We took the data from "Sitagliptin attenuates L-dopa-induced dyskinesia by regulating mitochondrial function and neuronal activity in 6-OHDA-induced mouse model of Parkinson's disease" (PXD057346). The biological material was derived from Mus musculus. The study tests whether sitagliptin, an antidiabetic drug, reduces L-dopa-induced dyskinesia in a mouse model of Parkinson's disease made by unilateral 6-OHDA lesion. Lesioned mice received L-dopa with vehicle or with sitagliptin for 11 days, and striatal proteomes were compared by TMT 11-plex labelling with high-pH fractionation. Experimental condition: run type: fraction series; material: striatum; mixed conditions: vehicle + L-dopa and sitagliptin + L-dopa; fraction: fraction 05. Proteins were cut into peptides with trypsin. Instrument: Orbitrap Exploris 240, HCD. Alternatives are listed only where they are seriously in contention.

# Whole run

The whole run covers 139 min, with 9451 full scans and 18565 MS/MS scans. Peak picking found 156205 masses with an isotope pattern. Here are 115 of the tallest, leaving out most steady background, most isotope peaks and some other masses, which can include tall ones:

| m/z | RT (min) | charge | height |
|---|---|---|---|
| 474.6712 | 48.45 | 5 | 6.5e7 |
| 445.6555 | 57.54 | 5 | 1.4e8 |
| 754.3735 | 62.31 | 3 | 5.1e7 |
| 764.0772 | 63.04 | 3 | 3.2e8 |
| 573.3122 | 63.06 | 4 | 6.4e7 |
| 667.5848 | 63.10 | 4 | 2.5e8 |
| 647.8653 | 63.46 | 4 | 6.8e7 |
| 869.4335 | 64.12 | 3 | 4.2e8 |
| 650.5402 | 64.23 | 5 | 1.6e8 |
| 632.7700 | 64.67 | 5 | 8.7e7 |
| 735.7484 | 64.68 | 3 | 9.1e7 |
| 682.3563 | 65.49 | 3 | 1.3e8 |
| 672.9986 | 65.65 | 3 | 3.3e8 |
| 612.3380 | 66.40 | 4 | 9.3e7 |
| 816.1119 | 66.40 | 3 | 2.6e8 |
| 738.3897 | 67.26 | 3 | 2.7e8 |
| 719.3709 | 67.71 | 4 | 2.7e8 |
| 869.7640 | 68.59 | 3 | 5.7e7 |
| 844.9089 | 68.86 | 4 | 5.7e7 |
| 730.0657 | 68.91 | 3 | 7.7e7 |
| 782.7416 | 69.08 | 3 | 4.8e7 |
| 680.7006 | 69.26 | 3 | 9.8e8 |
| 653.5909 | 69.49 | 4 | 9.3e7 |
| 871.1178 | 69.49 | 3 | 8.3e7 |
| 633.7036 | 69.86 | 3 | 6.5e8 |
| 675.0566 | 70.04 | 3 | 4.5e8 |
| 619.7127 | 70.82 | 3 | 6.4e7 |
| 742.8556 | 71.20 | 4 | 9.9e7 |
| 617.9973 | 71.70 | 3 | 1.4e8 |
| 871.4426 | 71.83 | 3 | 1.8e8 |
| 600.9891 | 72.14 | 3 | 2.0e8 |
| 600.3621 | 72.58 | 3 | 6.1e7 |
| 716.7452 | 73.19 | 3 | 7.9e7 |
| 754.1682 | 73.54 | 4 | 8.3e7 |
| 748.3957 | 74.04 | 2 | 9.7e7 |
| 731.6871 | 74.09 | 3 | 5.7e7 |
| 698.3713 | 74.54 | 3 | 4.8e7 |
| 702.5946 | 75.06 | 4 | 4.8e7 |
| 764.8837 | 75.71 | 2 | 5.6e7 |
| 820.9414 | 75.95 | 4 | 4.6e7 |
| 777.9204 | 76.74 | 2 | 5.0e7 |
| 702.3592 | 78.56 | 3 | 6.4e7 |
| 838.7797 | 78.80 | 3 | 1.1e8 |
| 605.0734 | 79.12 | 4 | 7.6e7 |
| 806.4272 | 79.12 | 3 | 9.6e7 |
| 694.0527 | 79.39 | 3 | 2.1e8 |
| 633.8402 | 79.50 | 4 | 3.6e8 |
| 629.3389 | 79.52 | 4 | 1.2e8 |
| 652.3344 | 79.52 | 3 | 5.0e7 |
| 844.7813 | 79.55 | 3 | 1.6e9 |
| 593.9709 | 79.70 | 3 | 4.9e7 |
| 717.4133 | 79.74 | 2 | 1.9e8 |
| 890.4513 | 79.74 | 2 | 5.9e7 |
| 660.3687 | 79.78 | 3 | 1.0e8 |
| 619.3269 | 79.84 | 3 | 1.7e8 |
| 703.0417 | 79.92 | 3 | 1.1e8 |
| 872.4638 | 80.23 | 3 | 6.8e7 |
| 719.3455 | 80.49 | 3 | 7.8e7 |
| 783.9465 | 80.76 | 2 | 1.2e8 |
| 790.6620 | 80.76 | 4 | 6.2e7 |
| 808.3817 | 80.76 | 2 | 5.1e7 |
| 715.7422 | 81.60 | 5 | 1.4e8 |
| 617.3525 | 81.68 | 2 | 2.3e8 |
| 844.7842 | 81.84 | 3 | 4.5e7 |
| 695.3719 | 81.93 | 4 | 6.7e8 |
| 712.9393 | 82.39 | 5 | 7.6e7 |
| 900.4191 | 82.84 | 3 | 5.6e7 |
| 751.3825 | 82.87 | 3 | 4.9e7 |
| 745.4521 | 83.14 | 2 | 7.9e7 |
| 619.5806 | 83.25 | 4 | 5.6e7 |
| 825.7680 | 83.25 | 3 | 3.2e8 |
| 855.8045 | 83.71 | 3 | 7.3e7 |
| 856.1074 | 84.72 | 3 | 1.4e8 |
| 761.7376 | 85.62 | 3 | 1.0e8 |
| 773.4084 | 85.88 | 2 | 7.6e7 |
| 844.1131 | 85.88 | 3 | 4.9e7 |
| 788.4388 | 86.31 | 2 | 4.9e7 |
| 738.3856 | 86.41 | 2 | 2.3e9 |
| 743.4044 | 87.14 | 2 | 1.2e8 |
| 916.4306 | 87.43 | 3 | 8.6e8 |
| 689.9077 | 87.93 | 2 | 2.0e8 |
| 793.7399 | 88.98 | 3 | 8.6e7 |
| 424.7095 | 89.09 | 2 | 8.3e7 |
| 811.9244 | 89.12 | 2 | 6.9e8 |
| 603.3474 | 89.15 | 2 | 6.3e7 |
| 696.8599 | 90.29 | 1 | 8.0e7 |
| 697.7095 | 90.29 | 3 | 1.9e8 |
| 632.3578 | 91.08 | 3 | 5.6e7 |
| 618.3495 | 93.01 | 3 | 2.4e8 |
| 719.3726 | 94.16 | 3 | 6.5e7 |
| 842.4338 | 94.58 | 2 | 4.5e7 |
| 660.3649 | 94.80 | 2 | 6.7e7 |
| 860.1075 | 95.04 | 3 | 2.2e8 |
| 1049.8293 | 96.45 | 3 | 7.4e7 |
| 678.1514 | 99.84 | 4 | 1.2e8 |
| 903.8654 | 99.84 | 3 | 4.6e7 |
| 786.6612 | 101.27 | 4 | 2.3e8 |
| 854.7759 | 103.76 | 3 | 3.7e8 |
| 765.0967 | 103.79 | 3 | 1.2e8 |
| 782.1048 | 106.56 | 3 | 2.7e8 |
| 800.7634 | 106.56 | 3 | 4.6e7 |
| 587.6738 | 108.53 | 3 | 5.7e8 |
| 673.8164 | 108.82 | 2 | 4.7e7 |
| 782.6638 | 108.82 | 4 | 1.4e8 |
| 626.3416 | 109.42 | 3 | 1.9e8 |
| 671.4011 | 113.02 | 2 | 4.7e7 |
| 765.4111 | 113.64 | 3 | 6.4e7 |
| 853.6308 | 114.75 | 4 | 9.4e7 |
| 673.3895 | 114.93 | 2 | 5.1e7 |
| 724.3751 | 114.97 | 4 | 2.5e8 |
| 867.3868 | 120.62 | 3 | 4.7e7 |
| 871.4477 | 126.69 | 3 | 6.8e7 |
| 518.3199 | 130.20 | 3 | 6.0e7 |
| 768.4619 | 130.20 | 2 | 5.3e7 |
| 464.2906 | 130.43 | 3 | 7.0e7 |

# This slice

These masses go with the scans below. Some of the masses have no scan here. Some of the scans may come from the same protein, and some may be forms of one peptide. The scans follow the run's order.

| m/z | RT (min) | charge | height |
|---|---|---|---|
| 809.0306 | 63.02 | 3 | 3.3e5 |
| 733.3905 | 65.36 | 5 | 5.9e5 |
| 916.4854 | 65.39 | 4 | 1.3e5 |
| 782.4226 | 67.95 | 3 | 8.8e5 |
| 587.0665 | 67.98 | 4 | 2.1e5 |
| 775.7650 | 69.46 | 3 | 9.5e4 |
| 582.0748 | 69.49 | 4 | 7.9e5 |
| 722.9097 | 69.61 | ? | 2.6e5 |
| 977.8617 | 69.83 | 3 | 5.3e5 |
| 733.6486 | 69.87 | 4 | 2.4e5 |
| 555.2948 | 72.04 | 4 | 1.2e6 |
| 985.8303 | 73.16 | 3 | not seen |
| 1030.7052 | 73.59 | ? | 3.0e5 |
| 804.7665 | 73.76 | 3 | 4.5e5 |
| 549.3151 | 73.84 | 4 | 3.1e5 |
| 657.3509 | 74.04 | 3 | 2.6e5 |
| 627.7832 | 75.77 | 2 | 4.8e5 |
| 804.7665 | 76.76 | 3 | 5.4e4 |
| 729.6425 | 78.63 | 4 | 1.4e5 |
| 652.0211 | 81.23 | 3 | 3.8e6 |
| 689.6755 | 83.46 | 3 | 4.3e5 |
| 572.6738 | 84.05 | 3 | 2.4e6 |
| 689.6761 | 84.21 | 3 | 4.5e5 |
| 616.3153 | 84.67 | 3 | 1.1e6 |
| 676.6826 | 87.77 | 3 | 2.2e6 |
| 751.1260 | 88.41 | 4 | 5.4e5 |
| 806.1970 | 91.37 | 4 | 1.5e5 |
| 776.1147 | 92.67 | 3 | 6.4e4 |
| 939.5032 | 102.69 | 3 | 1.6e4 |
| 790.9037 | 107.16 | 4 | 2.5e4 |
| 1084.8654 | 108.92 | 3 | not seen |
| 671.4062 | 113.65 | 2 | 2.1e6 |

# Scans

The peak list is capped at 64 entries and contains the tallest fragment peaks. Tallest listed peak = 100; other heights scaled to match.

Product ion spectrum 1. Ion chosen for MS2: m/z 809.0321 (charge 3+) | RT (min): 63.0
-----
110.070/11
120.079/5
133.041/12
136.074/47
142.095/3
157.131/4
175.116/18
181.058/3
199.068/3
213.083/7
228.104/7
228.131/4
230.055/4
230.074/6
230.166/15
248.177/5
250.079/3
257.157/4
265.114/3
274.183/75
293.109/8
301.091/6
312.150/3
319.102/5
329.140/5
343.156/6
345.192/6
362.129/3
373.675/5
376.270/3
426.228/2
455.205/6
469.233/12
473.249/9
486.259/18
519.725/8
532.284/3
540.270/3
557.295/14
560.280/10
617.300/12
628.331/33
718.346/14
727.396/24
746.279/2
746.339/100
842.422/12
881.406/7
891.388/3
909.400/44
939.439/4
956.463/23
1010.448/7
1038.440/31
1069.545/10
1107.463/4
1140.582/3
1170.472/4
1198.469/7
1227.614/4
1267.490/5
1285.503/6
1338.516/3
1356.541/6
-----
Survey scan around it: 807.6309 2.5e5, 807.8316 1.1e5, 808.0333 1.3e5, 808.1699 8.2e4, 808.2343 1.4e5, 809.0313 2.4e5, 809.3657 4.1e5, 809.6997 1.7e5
Assigned peaks:
* 133.041 = imm(C(cam))
* 136.074 = imm(Y)
* 175.116 = y1
* 213.083 = int PD
* 228.131 = int LN
* 230.074 = int ND
* 230.166 = tag ion
* 257.157 = y2-NH3
* 265.114 = int EY-CO
* 274.183 = y2
* 293.109 = int EY
* 301.091 = int C[Carbamidomethyl]SA-H2O
* 312.150 = int PDV
* 319.102 = int C[Carbamidomethyl]SA
* 329.140 = int NDV
* 343.156 = int LND
* 345.192 = b1
* 469.233 = y4-NH3
* 473.249 = b2
* 486.259 = y4
* 532.284 = a3
* 540.270 = y5-NH3
* 557.295 = y5
* 560.280 = b3
* 617.300 = b4
* 628.331 = y6
* 718.346 = a5
* 727.396 = y7
* 746.339 = b5
* 842.422 = y8
* 881.406 = a6
* 891.388 = b6-H2O
* 909.400 = b6
* 939.439 = y9-NH3
* 956.463 = y9
* 1010.448 = a7
* 1038.440 = b7
* 1069.545 = y10
* 1140.582 = y11
* 1170.472 = a8
* 1198.469 = b8
* 1227.614 = y12
* 1267.490 = b9-H2O
* 1285.503 = b9
* 1338.516 = b10-H2O
* 1356.541 = b10
Sequences that fit:
#1 [TMT6plex]-DQSGEYEC[Carbamidomethyl]SALNDVAAPDVR | 99%

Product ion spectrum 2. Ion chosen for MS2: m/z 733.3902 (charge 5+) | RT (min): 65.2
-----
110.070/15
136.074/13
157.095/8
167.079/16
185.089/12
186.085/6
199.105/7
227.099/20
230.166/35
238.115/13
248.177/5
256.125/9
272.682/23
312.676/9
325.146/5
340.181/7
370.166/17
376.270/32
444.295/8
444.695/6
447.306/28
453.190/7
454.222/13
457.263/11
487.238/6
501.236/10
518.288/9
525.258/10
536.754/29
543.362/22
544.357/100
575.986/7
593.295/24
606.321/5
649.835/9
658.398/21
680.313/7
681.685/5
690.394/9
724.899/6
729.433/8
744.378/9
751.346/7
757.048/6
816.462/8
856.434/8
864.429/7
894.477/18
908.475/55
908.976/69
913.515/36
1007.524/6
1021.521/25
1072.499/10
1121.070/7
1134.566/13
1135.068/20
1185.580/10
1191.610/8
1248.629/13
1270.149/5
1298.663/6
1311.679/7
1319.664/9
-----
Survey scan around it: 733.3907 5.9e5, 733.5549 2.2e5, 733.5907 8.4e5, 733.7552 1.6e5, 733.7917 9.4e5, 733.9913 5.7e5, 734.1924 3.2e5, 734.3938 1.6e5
Assigned peaks:
* 110.070 = imm(H)
* 136.074 = imm(Y)
* 157.095 = int PS-CO
* 167.079 = int PS-H2O
* 185.089 = int PS
* 186.085 = int NA
* 199.105 = int PE-CO
* 227.099 = int PE
* 230.166 = tag ion
* 238.115 = int PSA-H2O
* 256.125 = int PSA
* 272.682 = y3²⁺
* 340.181 = int PEL
* 370.166 = int PSAN
* 376.270 = y1
* 444.695 = b7²⁺
* 447.306 = y2
* 453.190 = int PEPE
* 454.222 = int PELN
* 457.263 = y7²⁺
* 501.236 = b8²⁺
* 518.288 = int C[Carbamidomethyl]K[TMT6plex]
* 525.258 = int PELNA
* 536.754 = b9²⁺
* 544.357 = y3
* 593.295 = b10²⁺
* 649.835 = b11²⁺
* 658.398 = y4
* 680.313 = int PEPELN
* 729.433 = y5
* 744.378 = int C[Carbamidomethyl]K[TMT6plex]PE
* 816.462 = y6
* 908.475 = b13²⁺
* 908.976 = b13²⁺ 13C
* 913.515 = y7
* 1021.521 = b15²⁺
* 1072.499 = b9
* 1134.566 = b17²⁺
* 1135.068 = b17²⁺ 13C
* 1185.580 = b10
* 1298.663 = b11
Sequences that fit:
#1 YQSHRDTIALLC[Carbamidomethyl]K[TMT6plex]PEPELNAAIPSANPAK[TMT6plex] | 99%

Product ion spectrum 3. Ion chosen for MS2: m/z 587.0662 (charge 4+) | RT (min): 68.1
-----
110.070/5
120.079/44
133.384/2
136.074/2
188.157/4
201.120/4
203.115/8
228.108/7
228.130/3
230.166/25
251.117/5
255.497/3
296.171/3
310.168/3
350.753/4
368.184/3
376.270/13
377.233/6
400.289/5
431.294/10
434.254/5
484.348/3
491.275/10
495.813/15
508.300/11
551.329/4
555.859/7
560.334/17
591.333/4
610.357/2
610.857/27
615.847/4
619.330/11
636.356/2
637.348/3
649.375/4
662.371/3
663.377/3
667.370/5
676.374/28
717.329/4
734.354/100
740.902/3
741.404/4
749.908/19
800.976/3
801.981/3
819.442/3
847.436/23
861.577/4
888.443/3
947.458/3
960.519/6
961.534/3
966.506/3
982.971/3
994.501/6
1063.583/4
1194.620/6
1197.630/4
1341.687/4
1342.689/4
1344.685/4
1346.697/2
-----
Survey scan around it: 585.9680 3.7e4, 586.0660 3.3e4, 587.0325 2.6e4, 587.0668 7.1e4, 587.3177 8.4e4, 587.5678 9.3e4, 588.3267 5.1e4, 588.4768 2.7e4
Assigned peaks:
* 120.079 = imm(F)
* 230.166 = tag ion
* 376.270 = y1
* 377.233 = b1
* 431.294 = y3²⁺
* 434.254 = b2
* 491.275 = b3
* 495.813 = y4²⁺
* 551.329 = y5-H2O²⁺
* 560.334 = y5²⁺
* 591.333 = a4
* 610.857 = y6²⁺
* 619.330 = b4
* 667.370 = y7-H2O²⁺
* 676.374 = y7²⁺
* 717.329 = b5-NH3
* 734.354 = b5
* 740.902 = y8-H2O²⁺
* 741.404 = y8-H2O²⁺ 13C
* 749.908 = y8²⁺
* 819.442 = a6
* 847.436 = b6
* 861.577 = y3
* 966.506 = a7
* 994.501 = b7
Sequences that fit:
#1 [TMT6plex]-FGGQDIFMTEEQK[TMT6plex]K[TMT6plex] | 99%

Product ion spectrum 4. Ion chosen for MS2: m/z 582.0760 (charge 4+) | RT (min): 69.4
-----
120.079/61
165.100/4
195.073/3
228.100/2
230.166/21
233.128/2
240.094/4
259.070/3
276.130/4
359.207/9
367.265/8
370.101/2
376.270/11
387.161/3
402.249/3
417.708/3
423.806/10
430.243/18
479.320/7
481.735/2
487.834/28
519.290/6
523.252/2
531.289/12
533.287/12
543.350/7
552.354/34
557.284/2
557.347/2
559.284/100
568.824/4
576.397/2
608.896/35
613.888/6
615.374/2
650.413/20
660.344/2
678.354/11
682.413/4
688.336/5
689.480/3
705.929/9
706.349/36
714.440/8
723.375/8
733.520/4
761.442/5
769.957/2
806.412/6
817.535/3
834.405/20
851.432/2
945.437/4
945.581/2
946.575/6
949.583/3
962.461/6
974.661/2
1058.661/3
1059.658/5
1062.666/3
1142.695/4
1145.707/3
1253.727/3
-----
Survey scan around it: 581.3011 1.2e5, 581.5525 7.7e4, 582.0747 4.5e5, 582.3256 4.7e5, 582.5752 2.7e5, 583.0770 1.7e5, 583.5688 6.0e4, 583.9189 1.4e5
Assigned peaks:
* 120.079 = imm(F)
* 230.166 = tag ion
* 276.130 = int FQ
* 359.207 = b1
* 367.265 = y2²⁺
* 376.270 = y1
* 402.249 = a2
* 423.806 = y3²⁺
* 430.243 = b2
* 479.320 = y4-NH3²⁺
* 487.834 = y4²⁺
* 531.289 = a3
* 543.350 = y5-H2O²⁺
* 552.354 = y5²⁺
* 559.284 = b3
* 608.896 = y6²⁺
* 650.413 = y7-CH4SO²⁺
* 678.354 = a4
* 682.413 = y7²⁺
* 688.336 = b4-H2O
* 706.349 = b4
* 733.520 = y2
* 806.412 = a5
* 834.405 = b5
* 945.437 = b6-NH3
* 962.461 = b6
* 974.661 = y4
Sequences that fit:
#1 [TMT6plex]-EAEFQQM[Oxidation]LEQLK[TMT6plex]K[TMT6plex] | 99%

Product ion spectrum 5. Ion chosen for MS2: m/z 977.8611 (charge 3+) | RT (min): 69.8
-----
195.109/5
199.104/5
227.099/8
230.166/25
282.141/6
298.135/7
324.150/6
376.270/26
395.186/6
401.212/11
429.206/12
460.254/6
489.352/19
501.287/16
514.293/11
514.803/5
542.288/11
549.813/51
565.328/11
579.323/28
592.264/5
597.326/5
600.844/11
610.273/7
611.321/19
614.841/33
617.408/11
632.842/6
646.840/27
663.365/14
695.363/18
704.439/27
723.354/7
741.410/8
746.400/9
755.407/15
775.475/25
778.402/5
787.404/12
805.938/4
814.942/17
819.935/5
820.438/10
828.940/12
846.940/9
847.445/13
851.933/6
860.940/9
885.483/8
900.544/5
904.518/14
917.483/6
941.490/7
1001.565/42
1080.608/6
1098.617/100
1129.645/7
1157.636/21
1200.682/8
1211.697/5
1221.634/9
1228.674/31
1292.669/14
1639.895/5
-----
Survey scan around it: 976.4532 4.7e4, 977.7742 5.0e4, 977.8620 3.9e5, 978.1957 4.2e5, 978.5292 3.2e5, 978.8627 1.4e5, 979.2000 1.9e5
Assigned peaks:
* 195.109 = int PP
* 199.104 = int PE-CO
* 227.099 = int PE
* 230.166 = tag ion
* 282.141 = int PPS
* 298.135 = int EAP
* 324.150 = int PPE
* 376.270 = y1
* 395.186 = int EAPP
* 429.206 = int PPSF
* 460.254 = b2
* 489.352 = y2
* 501.287 = y7²⁺
* 542.288 = int PPSFL
* 549.813 = y8²⁺
* 610.273 = int PPEASQ
* 611.321 = b6²⁺
* 617.408 = y3
* 646.840 = b7²⁺
* 695.363 = b8²⁺
* 704.439 = y4
* 775.475 = y5
* 778.402 = b10-H2O²⁺
* 787.404 = b10²⁺
* 851.933 = b11-H2O²⁺
* 860.940 = b11²⁺
* 900.544 = b4-CH4SO
* 904.518 = y6
* 917.483 = b12²⁺
* 1001.565 = y7
* 1080.608 = y8-H2O
* 1098.617 = y8
* 1157.636 = b6-CH4SO
* 1211.697 = y9
* 1221.634 = b6
* 1228.674 = b7-CH4SO
* 1292.669 = b7
* 1639.895 = y13
Sequences that fit:
#1 [TMT6plex]-TEM[Oxidation]K[TMT6plex]QEAPPSFLPPEASQLK[TMT6plex] | 99%

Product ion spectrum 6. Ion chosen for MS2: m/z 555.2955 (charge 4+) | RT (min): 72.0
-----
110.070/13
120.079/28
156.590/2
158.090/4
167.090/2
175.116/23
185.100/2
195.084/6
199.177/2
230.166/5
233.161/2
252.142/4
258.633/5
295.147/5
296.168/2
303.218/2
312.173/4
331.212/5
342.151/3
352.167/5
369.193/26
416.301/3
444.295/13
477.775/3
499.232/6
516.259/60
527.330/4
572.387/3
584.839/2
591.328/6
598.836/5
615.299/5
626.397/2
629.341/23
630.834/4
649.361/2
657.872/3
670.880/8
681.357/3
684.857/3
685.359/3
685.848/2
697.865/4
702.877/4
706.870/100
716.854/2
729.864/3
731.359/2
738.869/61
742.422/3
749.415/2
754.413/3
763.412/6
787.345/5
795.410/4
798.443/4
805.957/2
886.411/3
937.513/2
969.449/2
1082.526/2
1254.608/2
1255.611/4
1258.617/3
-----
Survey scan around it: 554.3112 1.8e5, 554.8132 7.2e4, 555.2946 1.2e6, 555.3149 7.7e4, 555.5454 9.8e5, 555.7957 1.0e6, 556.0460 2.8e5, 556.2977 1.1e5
Assigned peaks:
* 110.070 = imm(H)
* 120.079 = imm(F)
* 156.590 = y2²⁺
* 158.090 = y1-NH3
* 167.090 = int GH-CO
* 175.116 = y1
* 185.100 = y3²⁺
* 195.084 = int GH
* 230.166 = tag ion
* 258.633 = y4²⁺
* 295.147 = y2-NH3
* 303.218 = a1
* 312.173 = y2
* 331.212 = b1
* 342.151 = int FGH
* 352.167 = y3-NH3
* 369.193 = y3
* 416.301 = a2
* 444.295 = b2
* 499.232 = y4-NH3
* 516.259 = y4
* 527.330 = b3-CH4SO
* 591.328 = b3
* 626.397 = b4-CH4SO
* 629.341 = y5
* 630.834 = b9²⁺
* 681.357 = b10²⁺
* 729.864 = b11-H2O²⁺
* 738.869 = b11²⁺
* 742.422 = y6
* 795.410 = b12²⁺
* 798.443 = b6-CH4SO
Sequences that fit:
#1 [TMT6plex]-TLM[Oxidation]VGDRLETDILFGHR | 99%

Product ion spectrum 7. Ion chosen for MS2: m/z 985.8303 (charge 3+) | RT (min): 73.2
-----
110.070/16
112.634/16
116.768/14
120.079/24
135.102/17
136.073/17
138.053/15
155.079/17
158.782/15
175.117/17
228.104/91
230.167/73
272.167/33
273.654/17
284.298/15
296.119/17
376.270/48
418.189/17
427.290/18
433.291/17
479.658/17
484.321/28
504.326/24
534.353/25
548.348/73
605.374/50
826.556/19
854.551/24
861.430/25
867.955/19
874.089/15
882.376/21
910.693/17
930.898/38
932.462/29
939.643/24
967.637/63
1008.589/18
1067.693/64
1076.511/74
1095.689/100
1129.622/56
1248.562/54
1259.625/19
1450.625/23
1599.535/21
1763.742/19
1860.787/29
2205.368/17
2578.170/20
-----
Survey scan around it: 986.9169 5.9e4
Assigned peaks:
* 175.117 = y1
* 230.167 = tag ion
* 272.167 = y2
* 484.321 = b6²⁺
* 548.348 = b7²⁺
* 826.556 = a5
* 854.551 = b5
* 861.430 = y9
* 882.376 = y19²⁺
* 930.898 = y20²⁺
* 932.462 = y10
* 939.643 = a6
* 967.637 = b6
* 1067.693 = a7
* 1076.511 = y12
* 1095.689 = b7
* 1248.562 = y14
* 1450.625 = y16
* 1763.742 = y19
* 1860.787 = y20
Sequences that fit:
#1 [TMT6plex]-LRELLLQPPSESDGN[Deamidated]GSAGSSLASSPR | 90%

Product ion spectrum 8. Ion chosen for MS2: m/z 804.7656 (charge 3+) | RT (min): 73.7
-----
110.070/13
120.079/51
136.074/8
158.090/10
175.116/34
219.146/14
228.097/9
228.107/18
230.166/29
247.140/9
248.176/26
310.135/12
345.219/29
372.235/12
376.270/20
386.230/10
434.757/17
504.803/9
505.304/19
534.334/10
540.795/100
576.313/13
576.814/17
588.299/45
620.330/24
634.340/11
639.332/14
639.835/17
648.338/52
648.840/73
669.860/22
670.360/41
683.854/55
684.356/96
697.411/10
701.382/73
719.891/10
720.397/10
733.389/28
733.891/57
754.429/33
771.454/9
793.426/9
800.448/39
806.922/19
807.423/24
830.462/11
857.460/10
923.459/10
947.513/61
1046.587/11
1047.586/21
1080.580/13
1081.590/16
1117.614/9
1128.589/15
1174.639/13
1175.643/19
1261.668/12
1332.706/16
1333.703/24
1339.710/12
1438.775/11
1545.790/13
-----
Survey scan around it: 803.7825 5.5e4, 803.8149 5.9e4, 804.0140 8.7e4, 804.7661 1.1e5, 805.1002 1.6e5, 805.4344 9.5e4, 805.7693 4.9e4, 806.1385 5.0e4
Assigned peaks:
* 120.079 = imm(F)
* 158.090 = y1-NH3
* 175.116 = y1
* 219.146 = int VF-CO
* 230.166 = tag ion
* 247.140 = int VF
* 310.135 = int PPD
* 345.219 = y3
* 386.230 = b5²⁺
* 434.757 = b6²⁺
* 540.795 = b8²⁺
* 576.313 = b9²⁺
* 576.814 = b9²⁺ 13C
* 588.299 = y6
* 639.332 = b11-H2O²⁺
* 639.835 = b11-H2O²⁺ 13C
* 648.338 = b11²⁺
* 648.840 = b11²⁺ 13C
* 683.854 = b12²⁺
* 684.356 = y7-NH3
* 697.411 = b4-NH3
* 701.382 = y7
* 733.389 = b13²⁺
* 754.429 = b5-NH3
* 771.454 = b5
* 800.448 = y8
* 806.922 = b14²⁺
* 807.423 = b14²⁺ 13C
* 947.513 = y9
* 1046.587 = y10
* 1080.580 = b8
* 1081.590 = b8 13C
* 1117.614 = y11
* 1174.639 = y12
* 1261.668 = y13
* 1332.706 = y14
* 1333.703 = y14 13C
Sequences that fit:
#1 [TMT6plex]-QRLSGPPDASGAVFVLGGEGLR | 99%

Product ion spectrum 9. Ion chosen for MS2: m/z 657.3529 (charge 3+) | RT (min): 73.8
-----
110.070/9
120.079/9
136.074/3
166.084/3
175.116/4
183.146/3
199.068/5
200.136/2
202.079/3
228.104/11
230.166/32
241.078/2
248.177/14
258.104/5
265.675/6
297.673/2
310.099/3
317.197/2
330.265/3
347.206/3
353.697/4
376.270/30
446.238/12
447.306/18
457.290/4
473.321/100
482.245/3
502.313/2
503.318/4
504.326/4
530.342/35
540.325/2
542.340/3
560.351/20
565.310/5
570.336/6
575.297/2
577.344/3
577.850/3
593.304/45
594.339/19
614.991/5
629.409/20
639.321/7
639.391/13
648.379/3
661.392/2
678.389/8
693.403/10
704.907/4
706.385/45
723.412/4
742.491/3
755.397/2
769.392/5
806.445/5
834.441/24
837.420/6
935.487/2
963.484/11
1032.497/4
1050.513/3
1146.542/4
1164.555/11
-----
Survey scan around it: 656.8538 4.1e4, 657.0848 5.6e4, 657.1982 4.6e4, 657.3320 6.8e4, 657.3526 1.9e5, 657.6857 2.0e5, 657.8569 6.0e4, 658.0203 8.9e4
Assigned peaks:
* 120.079 = imm(F)
* 230.166 = tag ion
* 265.675 = y3-CH4SO²⁺
* 297.673 = y3²⁺
* 317.197 = b1
* 347.206 = y4²⁺
* 376.270 = y1
* 446.238 = b2
* 447.306 = y2
* 530.342 = y3-CH4SO
* 565.310 = a3
* 575.297 = b3-H2O
* 593.304 = b3
* 594.339 = y3
* 629.409 = y4-CH4SO
* 678.389 = a4
* 693.403 = y4
* 706.385 = b4
* 742.491 = y5-CH4SO
* 806.445 = a5
* 834.441 = b5
* 935.487 = a6
* 963.484 = b6
* 1032.497 = b7-H2O
* 1050.513 = b7
* 1146.542 = b8-H2O
* 1164.555 = b8
Sequences that fit:
#1 [TMT6plex]-SEFLQESNLVM[Oxidation]AK[TMT6plex] | 99%

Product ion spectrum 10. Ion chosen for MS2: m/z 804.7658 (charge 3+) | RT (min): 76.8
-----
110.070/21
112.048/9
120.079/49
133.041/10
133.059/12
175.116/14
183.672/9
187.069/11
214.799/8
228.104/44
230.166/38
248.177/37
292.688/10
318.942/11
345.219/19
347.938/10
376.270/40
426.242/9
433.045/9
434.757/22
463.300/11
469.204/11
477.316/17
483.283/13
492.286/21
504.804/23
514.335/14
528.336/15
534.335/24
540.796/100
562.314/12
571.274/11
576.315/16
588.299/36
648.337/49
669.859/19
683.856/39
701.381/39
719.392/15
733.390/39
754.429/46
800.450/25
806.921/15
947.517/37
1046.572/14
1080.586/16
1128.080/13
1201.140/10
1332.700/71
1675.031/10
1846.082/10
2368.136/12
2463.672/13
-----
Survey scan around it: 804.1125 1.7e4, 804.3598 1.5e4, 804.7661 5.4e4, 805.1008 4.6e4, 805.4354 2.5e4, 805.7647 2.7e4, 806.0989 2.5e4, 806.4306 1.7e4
The same precursor as scan 8, but 3 min later. Shared peaks include that scan's b14²⁺, y1, y3, y6, y7, y8, y9 and y14.
Assigned peaks:
* 120.079 = imm(F)
* 175.116 = y1
* 187.069 = int DA
* 230.166 = tag ion
* 345.219 = y3
* 426.242 = b6-NH3²⁺
* 434.757 = b6²⁺
* 483.283 = b7²⁺
* 540.796 = b8²⁺
* 571.274 = y6-NH3
* 576.315 = b9²⁺
* 588.299 = y6
* 648.337 = b11²⁺
* 683.856 = b12²⁺
* 701.381 = y7
* 733.390 = b13²⁺
* 754.429 = b5-NH3
* 800.450 = y8
* 806.921 = b14²⁺
* 947.517 = y9
* 1080.586 = b8
* 1332.700 = y14
Sequences that fit:
#1 [TMT6plex]-QRLSGPPDASGAVFVLGGEGLR | 99%

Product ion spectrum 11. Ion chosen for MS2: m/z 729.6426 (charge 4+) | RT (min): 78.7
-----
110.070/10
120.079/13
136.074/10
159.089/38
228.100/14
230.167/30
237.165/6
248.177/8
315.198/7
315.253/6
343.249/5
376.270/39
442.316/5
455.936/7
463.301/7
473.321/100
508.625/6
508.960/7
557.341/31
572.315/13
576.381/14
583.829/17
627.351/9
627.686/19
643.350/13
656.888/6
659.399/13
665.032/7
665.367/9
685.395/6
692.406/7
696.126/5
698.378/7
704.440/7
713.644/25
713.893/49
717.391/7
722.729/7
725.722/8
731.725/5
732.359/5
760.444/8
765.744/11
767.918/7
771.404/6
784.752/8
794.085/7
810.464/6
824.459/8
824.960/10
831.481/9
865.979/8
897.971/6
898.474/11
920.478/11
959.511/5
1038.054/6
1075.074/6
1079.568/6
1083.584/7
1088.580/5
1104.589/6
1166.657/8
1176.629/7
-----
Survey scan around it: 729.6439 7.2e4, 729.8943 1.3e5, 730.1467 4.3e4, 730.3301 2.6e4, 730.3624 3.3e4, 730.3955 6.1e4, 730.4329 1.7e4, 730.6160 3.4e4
Assigned peaks:
* 159.089 = imm(W)
* 230.167 = tag ion
* 237.165 = y2²⁺
* 315.253 = a1
* 343.249 = b1
* 376.270 = y1
* 442.316 = b2
* 473.321 = y2
* 557.341 = b3
* 583.829 = b8²⁺
* 659.399 = y3
* 685.395 = b4
* 713.644 = precursor-CH4SO⁴⁺
* 713.893 = precursor-CH4SO⁴⁺ 13C
* 717.391 = b10-NH3²⁺
* 760.444 = y4
* 767.918 = b11-NH3²⁺
* 824.459 = b12-NH3²⁺
* 824.960 = b12-NH3²⁺ 13C
* 831.481 = y5
* 897.971 = b13-NH3²⁺
* 898.474 = b13-NH3²⁺ 13C
* 1104.589 = y7
* 1166.657 = b8
Sequences that fit:
#1 [TMT6plex]-IVDQIRPDRQTLM[Oxidation]WSATWPK[TMT6plex] | 99%
Probably co-isolated: [TMT6plex]-DNLAQQSFNM[Oxidation]EQANYTIQSLK[TMT6plex] (4+, m/z 730.11): b3 572.315, y3 576.381, b4 643.350, y4 704.440, b5 771.404

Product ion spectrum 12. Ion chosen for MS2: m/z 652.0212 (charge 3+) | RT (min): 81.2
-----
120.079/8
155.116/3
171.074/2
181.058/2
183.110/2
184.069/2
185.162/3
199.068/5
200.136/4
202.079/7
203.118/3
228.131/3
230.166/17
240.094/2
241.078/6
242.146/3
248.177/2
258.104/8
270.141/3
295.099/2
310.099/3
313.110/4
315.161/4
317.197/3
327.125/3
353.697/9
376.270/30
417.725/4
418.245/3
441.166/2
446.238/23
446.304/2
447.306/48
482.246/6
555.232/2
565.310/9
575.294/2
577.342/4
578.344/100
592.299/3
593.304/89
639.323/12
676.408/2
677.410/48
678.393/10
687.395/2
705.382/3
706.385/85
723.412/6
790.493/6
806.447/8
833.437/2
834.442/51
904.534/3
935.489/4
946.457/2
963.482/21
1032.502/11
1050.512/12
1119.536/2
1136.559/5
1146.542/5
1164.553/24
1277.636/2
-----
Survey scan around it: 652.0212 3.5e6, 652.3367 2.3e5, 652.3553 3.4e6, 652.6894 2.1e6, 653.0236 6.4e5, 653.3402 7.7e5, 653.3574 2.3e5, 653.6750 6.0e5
Against scan 9, this peptide measures about 16.00 Da lighter. The peaks in common include scan 9's b3, b4, b5, b6, b7, b8, y1 and y2. Shifted by that mass: that scan's y3 to 578.344, y4 to 677.410.
Assigned peaks:
* 120.079 = imm(F)
* 184.069 = int SN-H2O
* 200.136 = int NL-CO
* 202.079 = int SN
* 228.131 = int NL
* 230.166 = tag ion
* 240.094 = int QE-H2O
* 242.146 = int LQ
* 258.104 = int QE
* 315.161 = int SNL
* 317.197 = b1
* 376.270 = y1
* 418.245 = a2
* 446.238 = b2
* 447.306 = y2
* 565.310 = a3
* 575.294 = b3-H2O
* 578.344 = y3
* 593.304 = b3
* 677.410 = y4
* 678.393 = a4
* 706.385 = b4
* 790.493 = y5
* 806.447 = a5
* 834.442 = b5
* 904.534 = y6
* 935.489 = a6
* 946.457 = b6-NH3
* 963.482 = b6
* 1032.502 = b7-H2O
* 1050.512 = b7
* 1136.559 = a8
* 1146.542 = b8-H2O
* 1164.553 = b8
* 1277.636 = b9
Sequences that fit:
#1 [TMT6plex]-SEFLQESNLVMAK[TMT6plex] | 99%

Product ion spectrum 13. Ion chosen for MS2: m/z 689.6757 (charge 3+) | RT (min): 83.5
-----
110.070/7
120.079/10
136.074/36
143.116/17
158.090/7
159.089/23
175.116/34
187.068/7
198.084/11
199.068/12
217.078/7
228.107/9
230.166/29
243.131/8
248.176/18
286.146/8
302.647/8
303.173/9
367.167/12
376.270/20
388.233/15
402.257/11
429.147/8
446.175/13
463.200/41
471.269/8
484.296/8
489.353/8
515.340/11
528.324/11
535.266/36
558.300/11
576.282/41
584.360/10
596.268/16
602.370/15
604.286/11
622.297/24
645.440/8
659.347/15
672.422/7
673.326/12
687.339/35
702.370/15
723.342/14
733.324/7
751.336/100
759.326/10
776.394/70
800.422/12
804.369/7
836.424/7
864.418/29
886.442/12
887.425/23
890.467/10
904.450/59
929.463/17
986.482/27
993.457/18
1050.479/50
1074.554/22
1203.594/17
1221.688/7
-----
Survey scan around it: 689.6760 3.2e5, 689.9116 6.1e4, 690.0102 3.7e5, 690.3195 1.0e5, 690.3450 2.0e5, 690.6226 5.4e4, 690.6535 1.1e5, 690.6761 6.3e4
Assigned peaks:
* 158.090 = y1-NH3
* 175.116 = y1
* 187.068 = int EG
* 199.068 = int SE-H2O
* 217.078 = int SE
* 230.166 = tag ion
* 243.131 = int EI
* 286.146 = y2-NH3
* 303.173 = y2
* 388.233 = b2
* 446.175 = y3-NH3
* 463.200 = y3
* 471.269 = b3-CH4SO
* 535.266 = b3
* 558.300 = b4-CH4SO
* 576.282 = y4
* 604.286 = b4-H2O
* 622.297 = b4
* 687.339 = b5-CH4SO
* 723.342 = a5
* 733.324 = b5-H2O
* 751.336 = b5
* 776.394 = y6
* 800.422 = b6-CH4SO
* 836.424 = a6
* 864.418 = b6
* 886.442 = y7-H2O
* 887.425 = y7-NH3
* 904.450 = y7
* 929.463 = b7-CH4SO
* 986.482 = b8-CH4SO
* 993.457 = b7
* 1050.479 = b8
* 1074.554 = y9
* 1203.594 = y10
Sequences that fit:
#1 [TMT6plex]-SAM[Oxidation]SEIEGIQSLIC[Carbamidomethyl]QR | 99%

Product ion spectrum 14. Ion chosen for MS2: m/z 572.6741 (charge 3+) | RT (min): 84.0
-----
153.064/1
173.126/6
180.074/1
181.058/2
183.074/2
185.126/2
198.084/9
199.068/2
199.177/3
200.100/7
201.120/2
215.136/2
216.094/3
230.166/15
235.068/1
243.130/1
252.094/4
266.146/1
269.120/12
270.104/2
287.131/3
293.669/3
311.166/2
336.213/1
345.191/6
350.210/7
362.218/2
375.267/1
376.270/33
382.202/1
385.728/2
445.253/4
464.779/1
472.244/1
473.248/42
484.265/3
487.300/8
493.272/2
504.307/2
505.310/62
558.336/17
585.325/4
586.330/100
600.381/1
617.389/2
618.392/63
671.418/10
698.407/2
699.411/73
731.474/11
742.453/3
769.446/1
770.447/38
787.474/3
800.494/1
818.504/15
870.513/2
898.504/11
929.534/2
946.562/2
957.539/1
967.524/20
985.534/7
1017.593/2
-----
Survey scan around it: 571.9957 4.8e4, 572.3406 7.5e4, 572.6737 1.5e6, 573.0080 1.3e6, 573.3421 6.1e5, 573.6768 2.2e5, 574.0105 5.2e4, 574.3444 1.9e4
Assigned peaks:
* 173.126 = int SL-CO
* 185.126 = int IA
* 198.084 = int QS-H2O
* 200.100 = int AQ
* 201.120 = int SL
* 215.136 = int LE-CO
* 216.094 = int QS
* 230.166 = tag ion
* 243.130 = int LE
* 269.120 = int AQS-H2O
* 287.131 = int AQS
* 345.191 = b1
* 376.270 = y1
* 445.253 = a2
* 464.779 = y6-H2O²⁺
* 473.248 = b2
* 487.300 = y2-H2O
* 505.310 = y2
* 558.336 = a3
* 586.330 = b3
* 600.381 = y3-H2O
* 618.392 = y3
* 671.418 = a4
* 699.411 = b4
* 731.474 = y4
* 742.453 = a5
* 770.447 = b5
* 800.494 = y5-H2O
* 818.504 = y5
* 870.513 = a6
* 898.504 = b6
* 929.534 = y6-NH3
* 946.562 = y6
* 957.539 = a7
* 967.524 = b7-H2O
* 985.534 = b7
* 1017.593 = y7
Sequences that fit:
#1 [TMT6plex]-DQLIAQSLLEK[TMT6plex] | 99%

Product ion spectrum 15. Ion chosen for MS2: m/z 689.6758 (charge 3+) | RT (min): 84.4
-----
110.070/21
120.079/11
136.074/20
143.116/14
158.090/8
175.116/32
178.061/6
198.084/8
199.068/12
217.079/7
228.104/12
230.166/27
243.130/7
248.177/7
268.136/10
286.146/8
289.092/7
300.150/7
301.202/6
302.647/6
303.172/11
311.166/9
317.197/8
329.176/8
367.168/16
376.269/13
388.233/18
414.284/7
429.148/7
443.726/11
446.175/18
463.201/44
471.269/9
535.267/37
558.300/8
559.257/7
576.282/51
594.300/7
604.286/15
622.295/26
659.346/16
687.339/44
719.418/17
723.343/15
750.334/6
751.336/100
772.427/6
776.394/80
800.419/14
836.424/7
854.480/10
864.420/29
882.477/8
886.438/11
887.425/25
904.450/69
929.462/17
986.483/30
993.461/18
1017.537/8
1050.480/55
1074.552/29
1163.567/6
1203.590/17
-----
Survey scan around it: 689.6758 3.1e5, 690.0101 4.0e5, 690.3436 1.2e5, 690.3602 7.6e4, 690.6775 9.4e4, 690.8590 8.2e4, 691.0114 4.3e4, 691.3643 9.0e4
The same precursor as scan 13. Shared peaks include scan 13's y1, y2, y3, y4, y6, y7, y9 and y10.
Assigned peaks:
* 158.090 = y1-NH3
* 175.116 = y1
* 199.068 = int SE-H2O
* 217.079 = int SE
* 230.166 = tag ion
* 243.130 = int EI
* 286.146 = y2-NH3
* 289.092 = int C[Carbamidomethyl]Q
* 300.150 = int IEG
* 303.172 = y2
* 311.166 = int IQS-H2O
* 317.197 = b1
* 329.176 = int IQS
* 388.233 = b2
* 443.726 = y7-H2O²⁺
* 446.175 = y3-NH3
* 463.201 = y3
* 471.269 = b3-CH4SO
* 535.267 = b3
* 558.300 = b4-CH4SO
* 559.257 = y4-NH3
* 576.282 = y4
* 594.300 = a4
* 604.286 = b4-H2O
* 622.295 = b4
* 687.339 = b5-CH4SO
* 723.343 = a5
* 751.336 = b5
* 776.394 = y6
* 800.419 = b6-CH4SO
* 836.424 = a6
* 864.420 = b6
* 886.438 = y7-H2O
* 887.425 = y7-NH3
* 904.450 = y7
* 929.462 = b7-CH4SO
* 986.483 = b8-CH4SO
* 993.461 = b7
* 1017.537 = y8
* 1050.480 = b8
* 1074.552 = y9
* 1163.567 = b9
* 1203.590 = y10
Sequences that fit:
#1 [TMT6plex]-SAM[Oxidation]SEIEGIQSLIC[Carbamidomethyl]QR | 99%

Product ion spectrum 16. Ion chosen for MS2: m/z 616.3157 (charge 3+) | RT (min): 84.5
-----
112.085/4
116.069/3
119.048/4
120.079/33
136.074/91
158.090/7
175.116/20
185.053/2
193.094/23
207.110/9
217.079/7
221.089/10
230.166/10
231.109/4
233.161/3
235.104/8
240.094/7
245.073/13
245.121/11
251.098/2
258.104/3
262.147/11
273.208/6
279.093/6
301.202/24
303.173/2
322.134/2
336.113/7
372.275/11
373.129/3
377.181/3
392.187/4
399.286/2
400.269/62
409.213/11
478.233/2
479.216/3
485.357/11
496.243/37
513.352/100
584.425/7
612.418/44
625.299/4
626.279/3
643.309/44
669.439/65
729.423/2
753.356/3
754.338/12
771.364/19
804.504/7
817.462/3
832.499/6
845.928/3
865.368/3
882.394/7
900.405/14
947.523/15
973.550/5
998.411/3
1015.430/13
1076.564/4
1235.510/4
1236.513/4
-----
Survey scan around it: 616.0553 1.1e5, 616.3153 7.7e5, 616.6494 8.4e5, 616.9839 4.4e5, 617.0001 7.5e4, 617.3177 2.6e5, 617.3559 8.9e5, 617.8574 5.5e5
Assigned peaks:
* 112.085 = imm(R-NH3)
* 120.079 = imm(F)
* 136.074 = imm(Y)
* 158.090 = y1-NH3
* 175.116 = y1
* 193.094 = int GY-CO
* 207.110 = int FS-CO
* 217.079 = int DE-CO
* 221.089 = int GY
* 230.166 = tag ion
* 235.104 = int FS
* 240.094 = int EQ-H2O
* 245.073 = int DE
* 245.121 = y2-NH3
* 251.098 = int YD-CO
* 258.104 = int EQ
* 262.147 = y2
* 273.208 = a1
* 279.093 = int YD
* 301.202 = b1
* 322.134 = int SFS
* 336.113 = int GYD
* 372.275 = a2
* 373.129 = int DEQ
* 377.181 = y6-H2O²⁺
* 392.187 = y3-NH3
* 400.269 = b2
* 409.213 = y3
* 478.233 = y4-H2O
* 479.216 = y4-NH3
* 485.357 = a3
* 496.243 = y4
* 513.352 = b3
* 584.425 = a4
* 612.418 = b4
* 625.299 = y5-H2O
* 626.279 = y5-NH3
* 643.309 = y5
* 669.439 = b5
* 753.356 = y6-H2O
* 754.338 = y6-NH3
* 771.364 = y6
* 804.504 = a6
* 832.499 = b6
* 882.394 = y7-H2O
* 900.405 = y7
* 947.523 = b7
* 998.411 = y8-NH3
* 1015.430 = y8
* 1076.564 = b8
* 1235.510 = y10
* 1236.513 = y10 13C
Sequences that fit:
#1 [TMT6plex]-AVLVGYDEQFSFSR | 99%

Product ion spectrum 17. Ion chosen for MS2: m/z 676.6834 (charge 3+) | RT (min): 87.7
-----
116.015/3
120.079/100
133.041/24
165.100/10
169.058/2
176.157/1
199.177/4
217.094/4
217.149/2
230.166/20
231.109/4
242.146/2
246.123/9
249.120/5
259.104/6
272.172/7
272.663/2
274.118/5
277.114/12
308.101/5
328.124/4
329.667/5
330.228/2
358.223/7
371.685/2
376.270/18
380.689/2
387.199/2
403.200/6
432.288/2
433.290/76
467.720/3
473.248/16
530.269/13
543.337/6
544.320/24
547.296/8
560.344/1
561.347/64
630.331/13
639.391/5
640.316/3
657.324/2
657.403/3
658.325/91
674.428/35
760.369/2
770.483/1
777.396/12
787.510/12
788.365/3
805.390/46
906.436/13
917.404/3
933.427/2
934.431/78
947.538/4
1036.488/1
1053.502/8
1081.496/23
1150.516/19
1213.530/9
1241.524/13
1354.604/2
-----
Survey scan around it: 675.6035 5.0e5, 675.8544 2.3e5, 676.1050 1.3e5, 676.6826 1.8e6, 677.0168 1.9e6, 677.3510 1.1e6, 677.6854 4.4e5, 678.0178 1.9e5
Assigned peaks:
* 120.079 = imm(F)
* 133.041 = imm(C(cam))
* 217.149 = y2²⁺
* 230.166 = tag ion
* 242.146 = int LQ
* 246.123 = int C[Carbamidomethyl]L-CO
* 249.120 = int FE-CO
* 259.104 = int FE-H2O
* 272.663 = y3-NH3²⁺
* 274.118 = int C[Carbamidomethyl]L
* 277.114 = int FE
* 308.101 = int FC[Carbamidomethyl]
* 330.228 = a1
* 358.223 = b1
* 376.270 = y1
* 387.199 = int C[Carbamidomethyl]LL
* 433.290 = y2
* 473.248 = b2
* 530.269 = b3
* 543.337 = y3-H2O
* 544.320 = y3-NH3
* 561.347 = y3
* 630.331 = a4
* 640.316 = b4-H2O
* 657.403 = y4-NH3
* 658.325 = b4
* 674.428 = y4
* 770.483 = y5-NH3
* 777.396 = a5
* 787.510 = y5
* 788.365 = b5-NH3
* 805.390 = b5
* 906.436 = a6
* 917.404 = b6-NH3
* 934.431 = b6
* 947.538 = y6
* 1053.502 = a7
* 1081.496 = b7
* 1213.530 = a8
* 1241.524 = b8
* 1354.604 = b9
Sequences that fit:
#1 [TMT6plex]-QDGQFEFC[Carbamidomethyl]LLQGK[TMT6plex] | 99%

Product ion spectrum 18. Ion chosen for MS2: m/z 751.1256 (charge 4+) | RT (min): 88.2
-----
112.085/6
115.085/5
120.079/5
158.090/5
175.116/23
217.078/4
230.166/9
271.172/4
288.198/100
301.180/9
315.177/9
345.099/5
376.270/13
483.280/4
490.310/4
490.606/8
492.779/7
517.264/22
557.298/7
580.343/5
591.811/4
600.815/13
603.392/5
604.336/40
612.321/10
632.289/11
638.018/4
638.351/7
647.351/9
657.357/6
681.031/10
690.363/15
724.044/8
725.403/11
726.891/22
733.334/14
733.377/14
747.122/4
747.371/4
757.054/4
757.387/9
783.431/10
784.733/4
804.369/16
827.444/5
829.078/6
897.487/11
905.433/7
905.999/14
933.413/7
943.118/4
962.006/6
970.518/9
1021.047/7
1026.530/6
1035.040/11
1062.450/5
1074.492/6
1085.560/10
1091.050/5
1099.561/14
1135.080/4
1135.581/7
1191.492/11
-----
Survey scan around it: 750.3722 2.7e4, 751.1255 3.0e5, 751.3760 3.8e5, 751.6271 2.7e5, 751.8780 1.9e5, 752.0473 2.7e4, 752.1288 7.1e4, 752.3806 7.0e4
Assigned peaks:
* 112.085 = imm(R-NH3)
* 158.090 = y1-NH3
* 175.116 = y1
* 217.078 = int ES
* 230.166 = tag ion
* 271.172 = y2-NH3
* 288.198 = y2
* 315.177 = b3²⁺
* 345.099 = int DND
* 483.280 = b2-NH3
* 490.606 = b10³⁺
* 492.779 = b6²⁺
* 517.264 = y4
* 557.298 = b7²⁺
* 591.811 = b8-H2O²⁺
* 600.815 = b8²⁺
* 604.336 = b13³⁺
* 612.321 = b3-NH3
* 632.289 = y5
* 647.351 = b14³⁺
* 657.357 = b9²⁺
* 690.363 = b15³⁺
* 725.403 = b4-NH3
* 726.891 = b10-NH3²⁺
* 733.334 = y6
* 733.377 = b16³⁺
* 757.054 = b17³⁺
* 757.387 = b17³⁺ 13C
* 783.431 = b11-NH3²⁺
* 804.369 = y7
* 829.078 = b19³⁺
* 897.487 = b13-NH3²⁺
* 905.433 = b21³⁺
* 905.999 = b13²⁺
* 933.413 = y8
* 962.006 = b14-NH3²⁺
* 970.518 = b14²⁺
* 1026.530 = b15-NH3²⁺
* 1035.040 = b15²⁺
* 1062.450 = y9
* 1091.050 = b16-NH3²⁺
* 1099.561 = b16²⁺
* 1135.080 = b17²⁺
* 1135.581 = b17²⁺ 13C
* 1191.492 = y10
Sequences that fit:
#1 [TMT6plex]-NREILEESLRLLDEEEATDNDLR | 99%

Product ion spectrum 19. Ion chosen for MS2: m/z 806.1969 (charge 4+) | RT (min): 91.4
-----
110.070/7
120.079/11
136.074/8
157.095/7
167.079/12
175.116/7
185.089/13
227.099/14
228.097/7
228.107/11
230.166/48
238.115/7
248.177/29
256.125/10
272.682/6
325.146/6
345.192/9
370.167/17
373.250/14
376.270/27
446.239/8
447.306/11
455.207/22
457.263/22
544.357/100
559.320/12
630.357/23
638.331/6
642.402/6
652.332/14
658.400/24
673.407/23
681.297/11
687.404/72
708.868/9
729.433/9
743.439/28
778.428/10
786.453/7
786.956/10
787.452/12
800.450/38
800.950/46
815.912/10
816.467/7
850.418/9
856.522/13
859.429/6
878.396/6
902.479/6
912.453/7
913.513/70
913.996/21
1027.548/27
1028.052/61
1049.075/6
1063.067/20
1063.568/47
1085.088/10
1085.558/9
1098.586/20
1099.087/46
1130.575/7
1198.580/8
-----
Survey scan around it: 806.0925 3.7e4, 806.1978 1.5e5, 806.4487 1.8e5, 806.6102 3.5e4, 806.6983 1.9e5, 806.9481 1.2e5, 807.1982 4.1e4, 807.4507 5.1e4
Relative to scan 2, the neutral mass is about 441.16 Da lighter. Recurring here: that scan's y2, y3, y3²⁺, y4, y5, y6, y7 and y7²⁺.
Assigned peaks:
* 157.095 = int PS-CO
* 167.079 = int PS-H2O
* 185.089 = int PS
* 227.099 = int PE
* 230.166 = tag ion
* 238.115 = int PSA-H2O
* 256.125 = int PSA
* 272.682 = y3²⁺
* 345.192 = b1
* 370.167 = int PSAN
* 376.270 = y1
* 446.239 = b2
* 447.306 = y2
* 455.207 = int PELN[Deamidated]
* 457.263 = y7²⁺
* 544.357 = y3
* 559.320 = b3
* 630.357 = b4
* 658.400 = y4
* 681.297 = int PEPELN[Deamidated]
* 687.404 = b8²⁺
* 729.433 = y5
* 743.439 = b5
* 800.450 = b10²⁺
* 800.950 = b10²⁺ 13C
* 816.467 = y6
* 856.522 = b6
* 913.513 = y7
* 1027.548 = b14²⁺
* 1028.052 = b14²⁺ 13C
* 1063.067 = b15²⁺
* 1063.568 = b15²⁺ 13C
* 1098.586 = b16²⁺
* 1099.087 = b16²⁺ 13C
Sequences that fit:
#1 [TMT6plex]-DTIALLC[Carbamidomethyl]K[TMT6plex]PEPELN[Deamidated]AAIPSANPAK[TMT6plex] | 75%

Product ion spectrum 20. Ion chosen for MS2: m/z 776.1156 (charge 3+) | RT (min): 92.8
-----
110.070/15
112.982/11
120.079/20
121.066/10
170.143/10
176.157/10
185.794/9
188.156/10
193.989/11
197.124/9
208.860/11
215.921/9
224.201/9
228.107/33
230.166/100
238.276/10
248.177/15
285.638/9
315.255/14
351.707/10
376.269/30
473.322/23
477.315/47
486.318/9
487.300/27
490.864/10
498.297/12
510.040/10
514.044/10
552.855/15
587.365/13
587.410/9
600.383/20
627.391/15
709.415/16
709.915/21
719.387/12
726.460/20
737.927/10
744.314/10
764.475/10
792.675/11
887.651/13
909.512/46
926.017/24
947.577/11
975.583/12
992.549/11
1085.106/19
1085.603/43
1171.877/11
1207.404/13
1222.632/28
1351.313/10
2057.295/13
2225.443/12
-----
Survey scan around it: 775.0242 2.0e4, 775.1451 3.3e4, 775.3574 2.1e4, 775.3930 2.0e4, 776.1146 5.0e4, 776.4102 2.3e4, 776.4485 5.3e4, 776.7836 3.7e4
Assigned peaks:
* 120.079 = imm(F)
* 230.166 = tag ion
* 315.255 = a1
* 376.269 = y1
* 477.315 = y2
* 487.300 = b3
* 552.855 = b6²⁺
* 600.383 = b4
* 709.415 = b9²⁺
* 709.915 = b9²⁺ 13C
* 737.927 = b10²⁺
* 909.512 = y6
* 992.549 = y14²⁺
* 1222.632 = y9
Sequences that fit:
#1 [TMT6plex]-LGSLFK[TMT6plex]PTDGFLDTK[TMT6plex] | 99%

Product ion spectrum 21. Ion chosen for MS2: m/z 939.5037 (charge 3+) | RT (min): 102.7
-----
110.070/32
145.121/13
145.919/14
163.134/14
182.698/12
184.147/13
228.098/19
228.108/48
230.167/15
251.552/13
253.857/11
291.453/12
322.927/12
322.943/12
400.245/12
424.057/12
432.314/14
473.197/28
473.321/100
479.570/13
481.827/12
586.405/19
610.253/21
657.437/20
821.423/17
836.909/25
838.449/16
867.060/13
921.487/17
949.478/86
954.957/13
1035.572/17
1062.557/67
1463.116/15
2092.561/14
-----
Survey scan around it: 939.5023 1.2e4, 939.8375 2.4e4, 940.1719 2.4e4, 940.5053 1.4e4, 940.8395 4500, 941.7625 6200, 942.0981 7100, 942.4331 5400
Assigned peaks:
* 110.070 = imm(H)
* 230.167 = tag ion
* 473.197 = int PPYD
* 473.321 = y2
* 586.405 = y3
* 610.253 = int PPYDH
* 657.437 = y4
* 821.423 = b7
* 921.487 = a8
* 949.478 = b8
* 1062.557 = b9
Sequences that fit:
#1 [TMT6plex]-GVSFGSGQLPPYDHLFEVALPK[TMT6plex] | 60%

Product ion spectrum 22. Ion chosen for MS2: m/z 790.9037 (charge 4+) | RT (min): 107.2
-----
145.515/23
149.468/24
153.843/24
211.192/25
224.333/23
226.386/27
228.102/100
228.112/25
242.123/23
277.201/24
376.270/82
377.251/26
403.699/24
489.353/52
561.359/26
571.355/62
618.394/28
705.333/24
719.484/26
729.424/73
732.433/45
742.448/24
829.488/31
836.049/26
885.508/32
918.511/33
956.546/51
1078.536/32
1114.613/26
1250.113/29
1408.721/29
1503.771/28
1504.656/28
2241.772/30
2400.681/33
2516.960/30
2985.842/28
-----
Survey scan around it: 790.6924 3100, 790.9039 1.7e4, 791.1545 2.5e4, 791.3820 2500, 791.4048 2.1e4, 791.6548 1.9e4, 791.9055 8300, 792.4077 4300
Assigned peaks:
* 376.270 = y1
* 489.353 = y2
* 571.355 = b3
* 618.394 = y3
* 729.424 = b5
* 732.433 = y4
* 885.508 = b7
* 918.511 = y5
* 956.546 = b8
* 1078.536 = y6
* 1114.613 = b10
Sequences that fit:
#1 [TMT6plex]-LLN[Deamidated]GTVGATGPLEPSAM[Oxidation]NLC[Carbamidomethyl]WNEIK[TMT6plex] | 85%

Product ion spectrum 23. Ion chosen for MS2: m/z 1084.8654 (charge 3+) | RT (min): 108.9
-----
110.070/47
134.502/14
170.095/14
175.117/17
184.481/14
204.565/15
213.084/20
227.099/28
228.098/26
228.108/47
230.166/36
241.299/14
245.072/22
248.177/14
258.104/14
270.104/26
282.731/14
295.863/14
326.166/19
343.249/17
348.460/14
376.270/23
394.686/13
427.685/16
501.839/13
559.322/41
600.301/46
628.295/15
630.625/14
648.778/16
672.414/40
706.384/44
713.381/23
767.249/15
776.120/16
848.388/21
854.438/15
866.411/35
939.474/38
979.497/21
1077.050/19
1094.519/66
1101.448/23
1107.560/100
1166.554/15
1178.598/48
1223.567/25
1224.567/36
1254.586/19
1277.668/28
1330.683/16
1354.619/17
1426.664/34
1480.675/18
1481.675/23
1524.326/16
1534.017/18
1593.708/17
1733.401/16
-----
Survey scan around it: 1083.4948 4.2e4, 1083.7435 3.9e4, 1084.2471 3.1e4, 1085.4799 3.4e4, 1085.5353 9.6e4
Assigned peaks:
* 175.117 = y1
* 230.166 = tag ion
* 270.104 = int GPD
* 326.166 = int PDL
* 559.322 = b3
* 600.301 = y5
* 706.384 = b4
* 713.381 = y6
* 866.411 = b5
* 939.474 = y8
* 979.497 = b6
* 1094.519 = b7
* 1107.560 = y10
* 1178.598 = y11
* 1223.567 = b8
* 1224.567 = b8 13C
* 1277.668 = y12
* 1480.675 = b10
* 1481.675 = b10 13C
Sequences that fit:
#1 [TMT6plex]-ETVFC[Carbamidomethyl]LDEQELGPDLVAPAPELPAEQR | 99%

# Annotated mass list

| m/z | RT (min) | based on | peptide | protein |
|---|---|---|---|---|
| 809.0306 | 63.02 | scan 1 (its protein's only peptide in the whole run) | [TMT6plex]-DQSGEYEC[Carbamidomethyl]SALNDVAAPDVR | Opcml (rests on one peptide) |
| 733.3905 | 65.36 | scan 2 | YQSHRDTIALLC[Carbamidomethyl]K[TMT6plex]PEPELNAAIPSANPAK[TMT6plex] | Pdcd6ip |
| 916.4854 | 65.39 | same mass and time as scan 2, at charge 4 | YQSHRDTIALLC[Carbamidomethyl]K[TMT6plex]PEPELNAAIPSANPAK[TMT6plex] | Pdcd6ip |
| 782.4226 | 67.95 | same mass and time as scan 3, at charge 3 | [TMT6plex]-FGGQDIFMTEEQK[TMT6plex]K[TMT6plex] | Scn1a (or a close relative) |
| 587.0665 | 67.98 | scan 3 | [TMT6plex]-FGGQDIFMTEEQK[TMT6plex]K[TMT6plex] | Scn1a (or a close relative) |
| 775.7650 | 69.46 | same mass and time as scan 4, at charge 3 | [TMT6plex]-EAEFQQM[Oxidation]LEQLK[TMT6plex]K[TMT6plex] | Scn1a (or a close relative) |
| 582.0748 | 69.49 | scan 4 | [TMT6plex]-EAEFQQM[Oxidation]LEQLK[TMT6plex]K[TMT6plex] | Scn1a (or a close relative) |
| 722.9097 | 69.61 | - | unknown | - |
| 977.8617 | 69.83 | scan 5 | [TMT6plex]-TEM[Oxidation]K[TMT6plex]QEAPPSFLPPEASQLK[TMT6plex] | Hnrnpul1 |
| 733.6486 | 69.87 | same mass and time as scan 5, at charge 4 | [TMT6plex]-TEM[Oxidation]K[TMT6plex]QEAPPSFLPPEASQLK[TMT6plex] | Hnrnpul1 |
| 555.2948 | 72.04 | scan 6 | [TMT6plex]-TLM[Oxidation]VGDRLETDILFGHR | Pdxp |
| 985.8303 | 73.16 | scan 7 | [TMT6plex]-LRELLLQPPSESDGN[Deamidated]GSAGSSLASSPR | Drp2 |
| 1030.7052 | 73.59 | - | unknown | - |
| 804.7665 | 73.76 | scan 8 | [TMT6plex]-QRLSGPPDASGAVFVLGGEGLR | Pdxp |
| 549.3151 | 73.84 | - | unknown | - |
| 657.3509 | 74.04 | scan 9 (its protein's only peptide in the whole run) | [TMT6plex]-SEFLQESNLVM[Oxidation]AK[TMT6plex] | Ttc7b (rests on one peptide) |
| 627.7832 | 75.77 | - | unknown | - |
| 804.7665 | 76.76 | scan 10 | [TMT6plex]-QRLSGPPDASGAVFVLGGEGLR | Pdxp |
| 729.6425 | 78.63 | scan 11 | [TMT6plex]-IVDQIRPDRQTLM[Oxidation]WSATWPK[TMT6plex] | Ddx5 (or a close relative) |
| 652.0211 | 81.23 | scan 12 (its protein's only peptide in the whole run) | [TMT6plex]-SEFLQESNLVMAK[TMT6plex] | Ttc7b (rests on one peptide) |
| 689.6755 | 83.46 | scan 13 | [TMT6plex]-SAM[Oxidation]SEIEGIQSLIC[Carbamidomethyl]QR | Arhgef18 |
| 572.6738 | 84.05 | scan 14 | [TMT6plex]-DQLIAQSLLEK[TMT6plex] | Arhgef18 |
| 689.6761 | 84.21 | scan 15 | [TMT6plex]-SAM[Oxidation]SEIEGIQSLIC[Carbamidomethyl]QR | Arhgef18 |
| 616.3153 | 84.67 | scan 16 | [TMT6plex]-AVLVGYDEQFSFSR | Pdxp |
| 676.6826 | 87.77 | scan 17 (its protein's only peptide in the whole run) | [TMT6plex]-QDGQFEFC[Carbamidomethyl]LLQGK[TMT6plex] | Gsdme (rests on one peptide) |
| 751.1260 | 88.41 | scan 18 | [TMT6plex]-NREILEESLRLLDEEEATDNDLR | Pdcd6ip |
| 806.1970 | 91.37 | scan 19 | [TMT6plex]-DTIALLC[Carbamidomethyl]K[TMT6plex]PEPELN[Deamidated]AAIPSANPAK[TMT6plex] (uncertain) | Pdcd6ip, if the peptide is right |
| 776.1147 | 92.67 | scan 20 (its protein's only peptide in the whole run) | [TMT6plex]-LGSLFK[TMT6plex]PTDGFLDTK[TMT6plex] | Pros1 (rests on one peptide) |
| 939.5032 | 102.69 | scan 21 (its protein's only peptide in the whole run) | [TMT6plex]-GVSFGSGQLPPYDHLFEVALPK[TMT6plex] (uncertain) | Tsc1, if the peptide is right (rests on one peptide) |
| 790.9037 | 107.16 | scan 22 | [TMT6plex]-LLN[Deamidated]GTVGATGPLEPSAM[Oxidation]NLC[Carbamidomethyl]WNEIK[TMT6plex] | Drp2 |
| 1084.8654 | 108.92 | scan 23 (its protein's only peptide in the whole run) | [TMT6plex]-ETVFC[Carbamidomethyl]LDEQELGPDLVAPAPELPAEQR | Cog8 (rests on one peptide) |
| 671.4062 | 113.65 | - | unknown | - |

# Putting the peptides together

- Scans 2 and 18: 2 peptides of Programmed cell death 6-interacting protein (Pdcd6ip, Q9WU78). These scans cover residues 447-469 and 513-541 of its 869 residues. Scan 19 may belong here too.
- Scans 3 and 4: 2 peptides of Sodium channel protein type 1 subunit alpha (Scn1a, A2APX8). These scans cover residues 441-453 and 1493-1506 of its 2009 residues. Each could also come from a close relative.
- Scans 6, 8, 10 and 16: 3 peptides of Chronophin (Pdxp, P60487). These scans cover residues 98-119, 141-154 and 229-245 of its 292 residues.
- Scans 7 and 22: 2 peptides of Dystrophin-related protein 2 (Drp2, Q05AA6). These scans cover residues 63-87 and 870-896 of its 957 residues.
- Scans 13, 14 and 15: 2 peptides of Rho guanine nucleotide exchange factor 18 (Arhgef18, Q6P9R4). These scans cover residues 862-872 and 913-928 of its 1405 residues.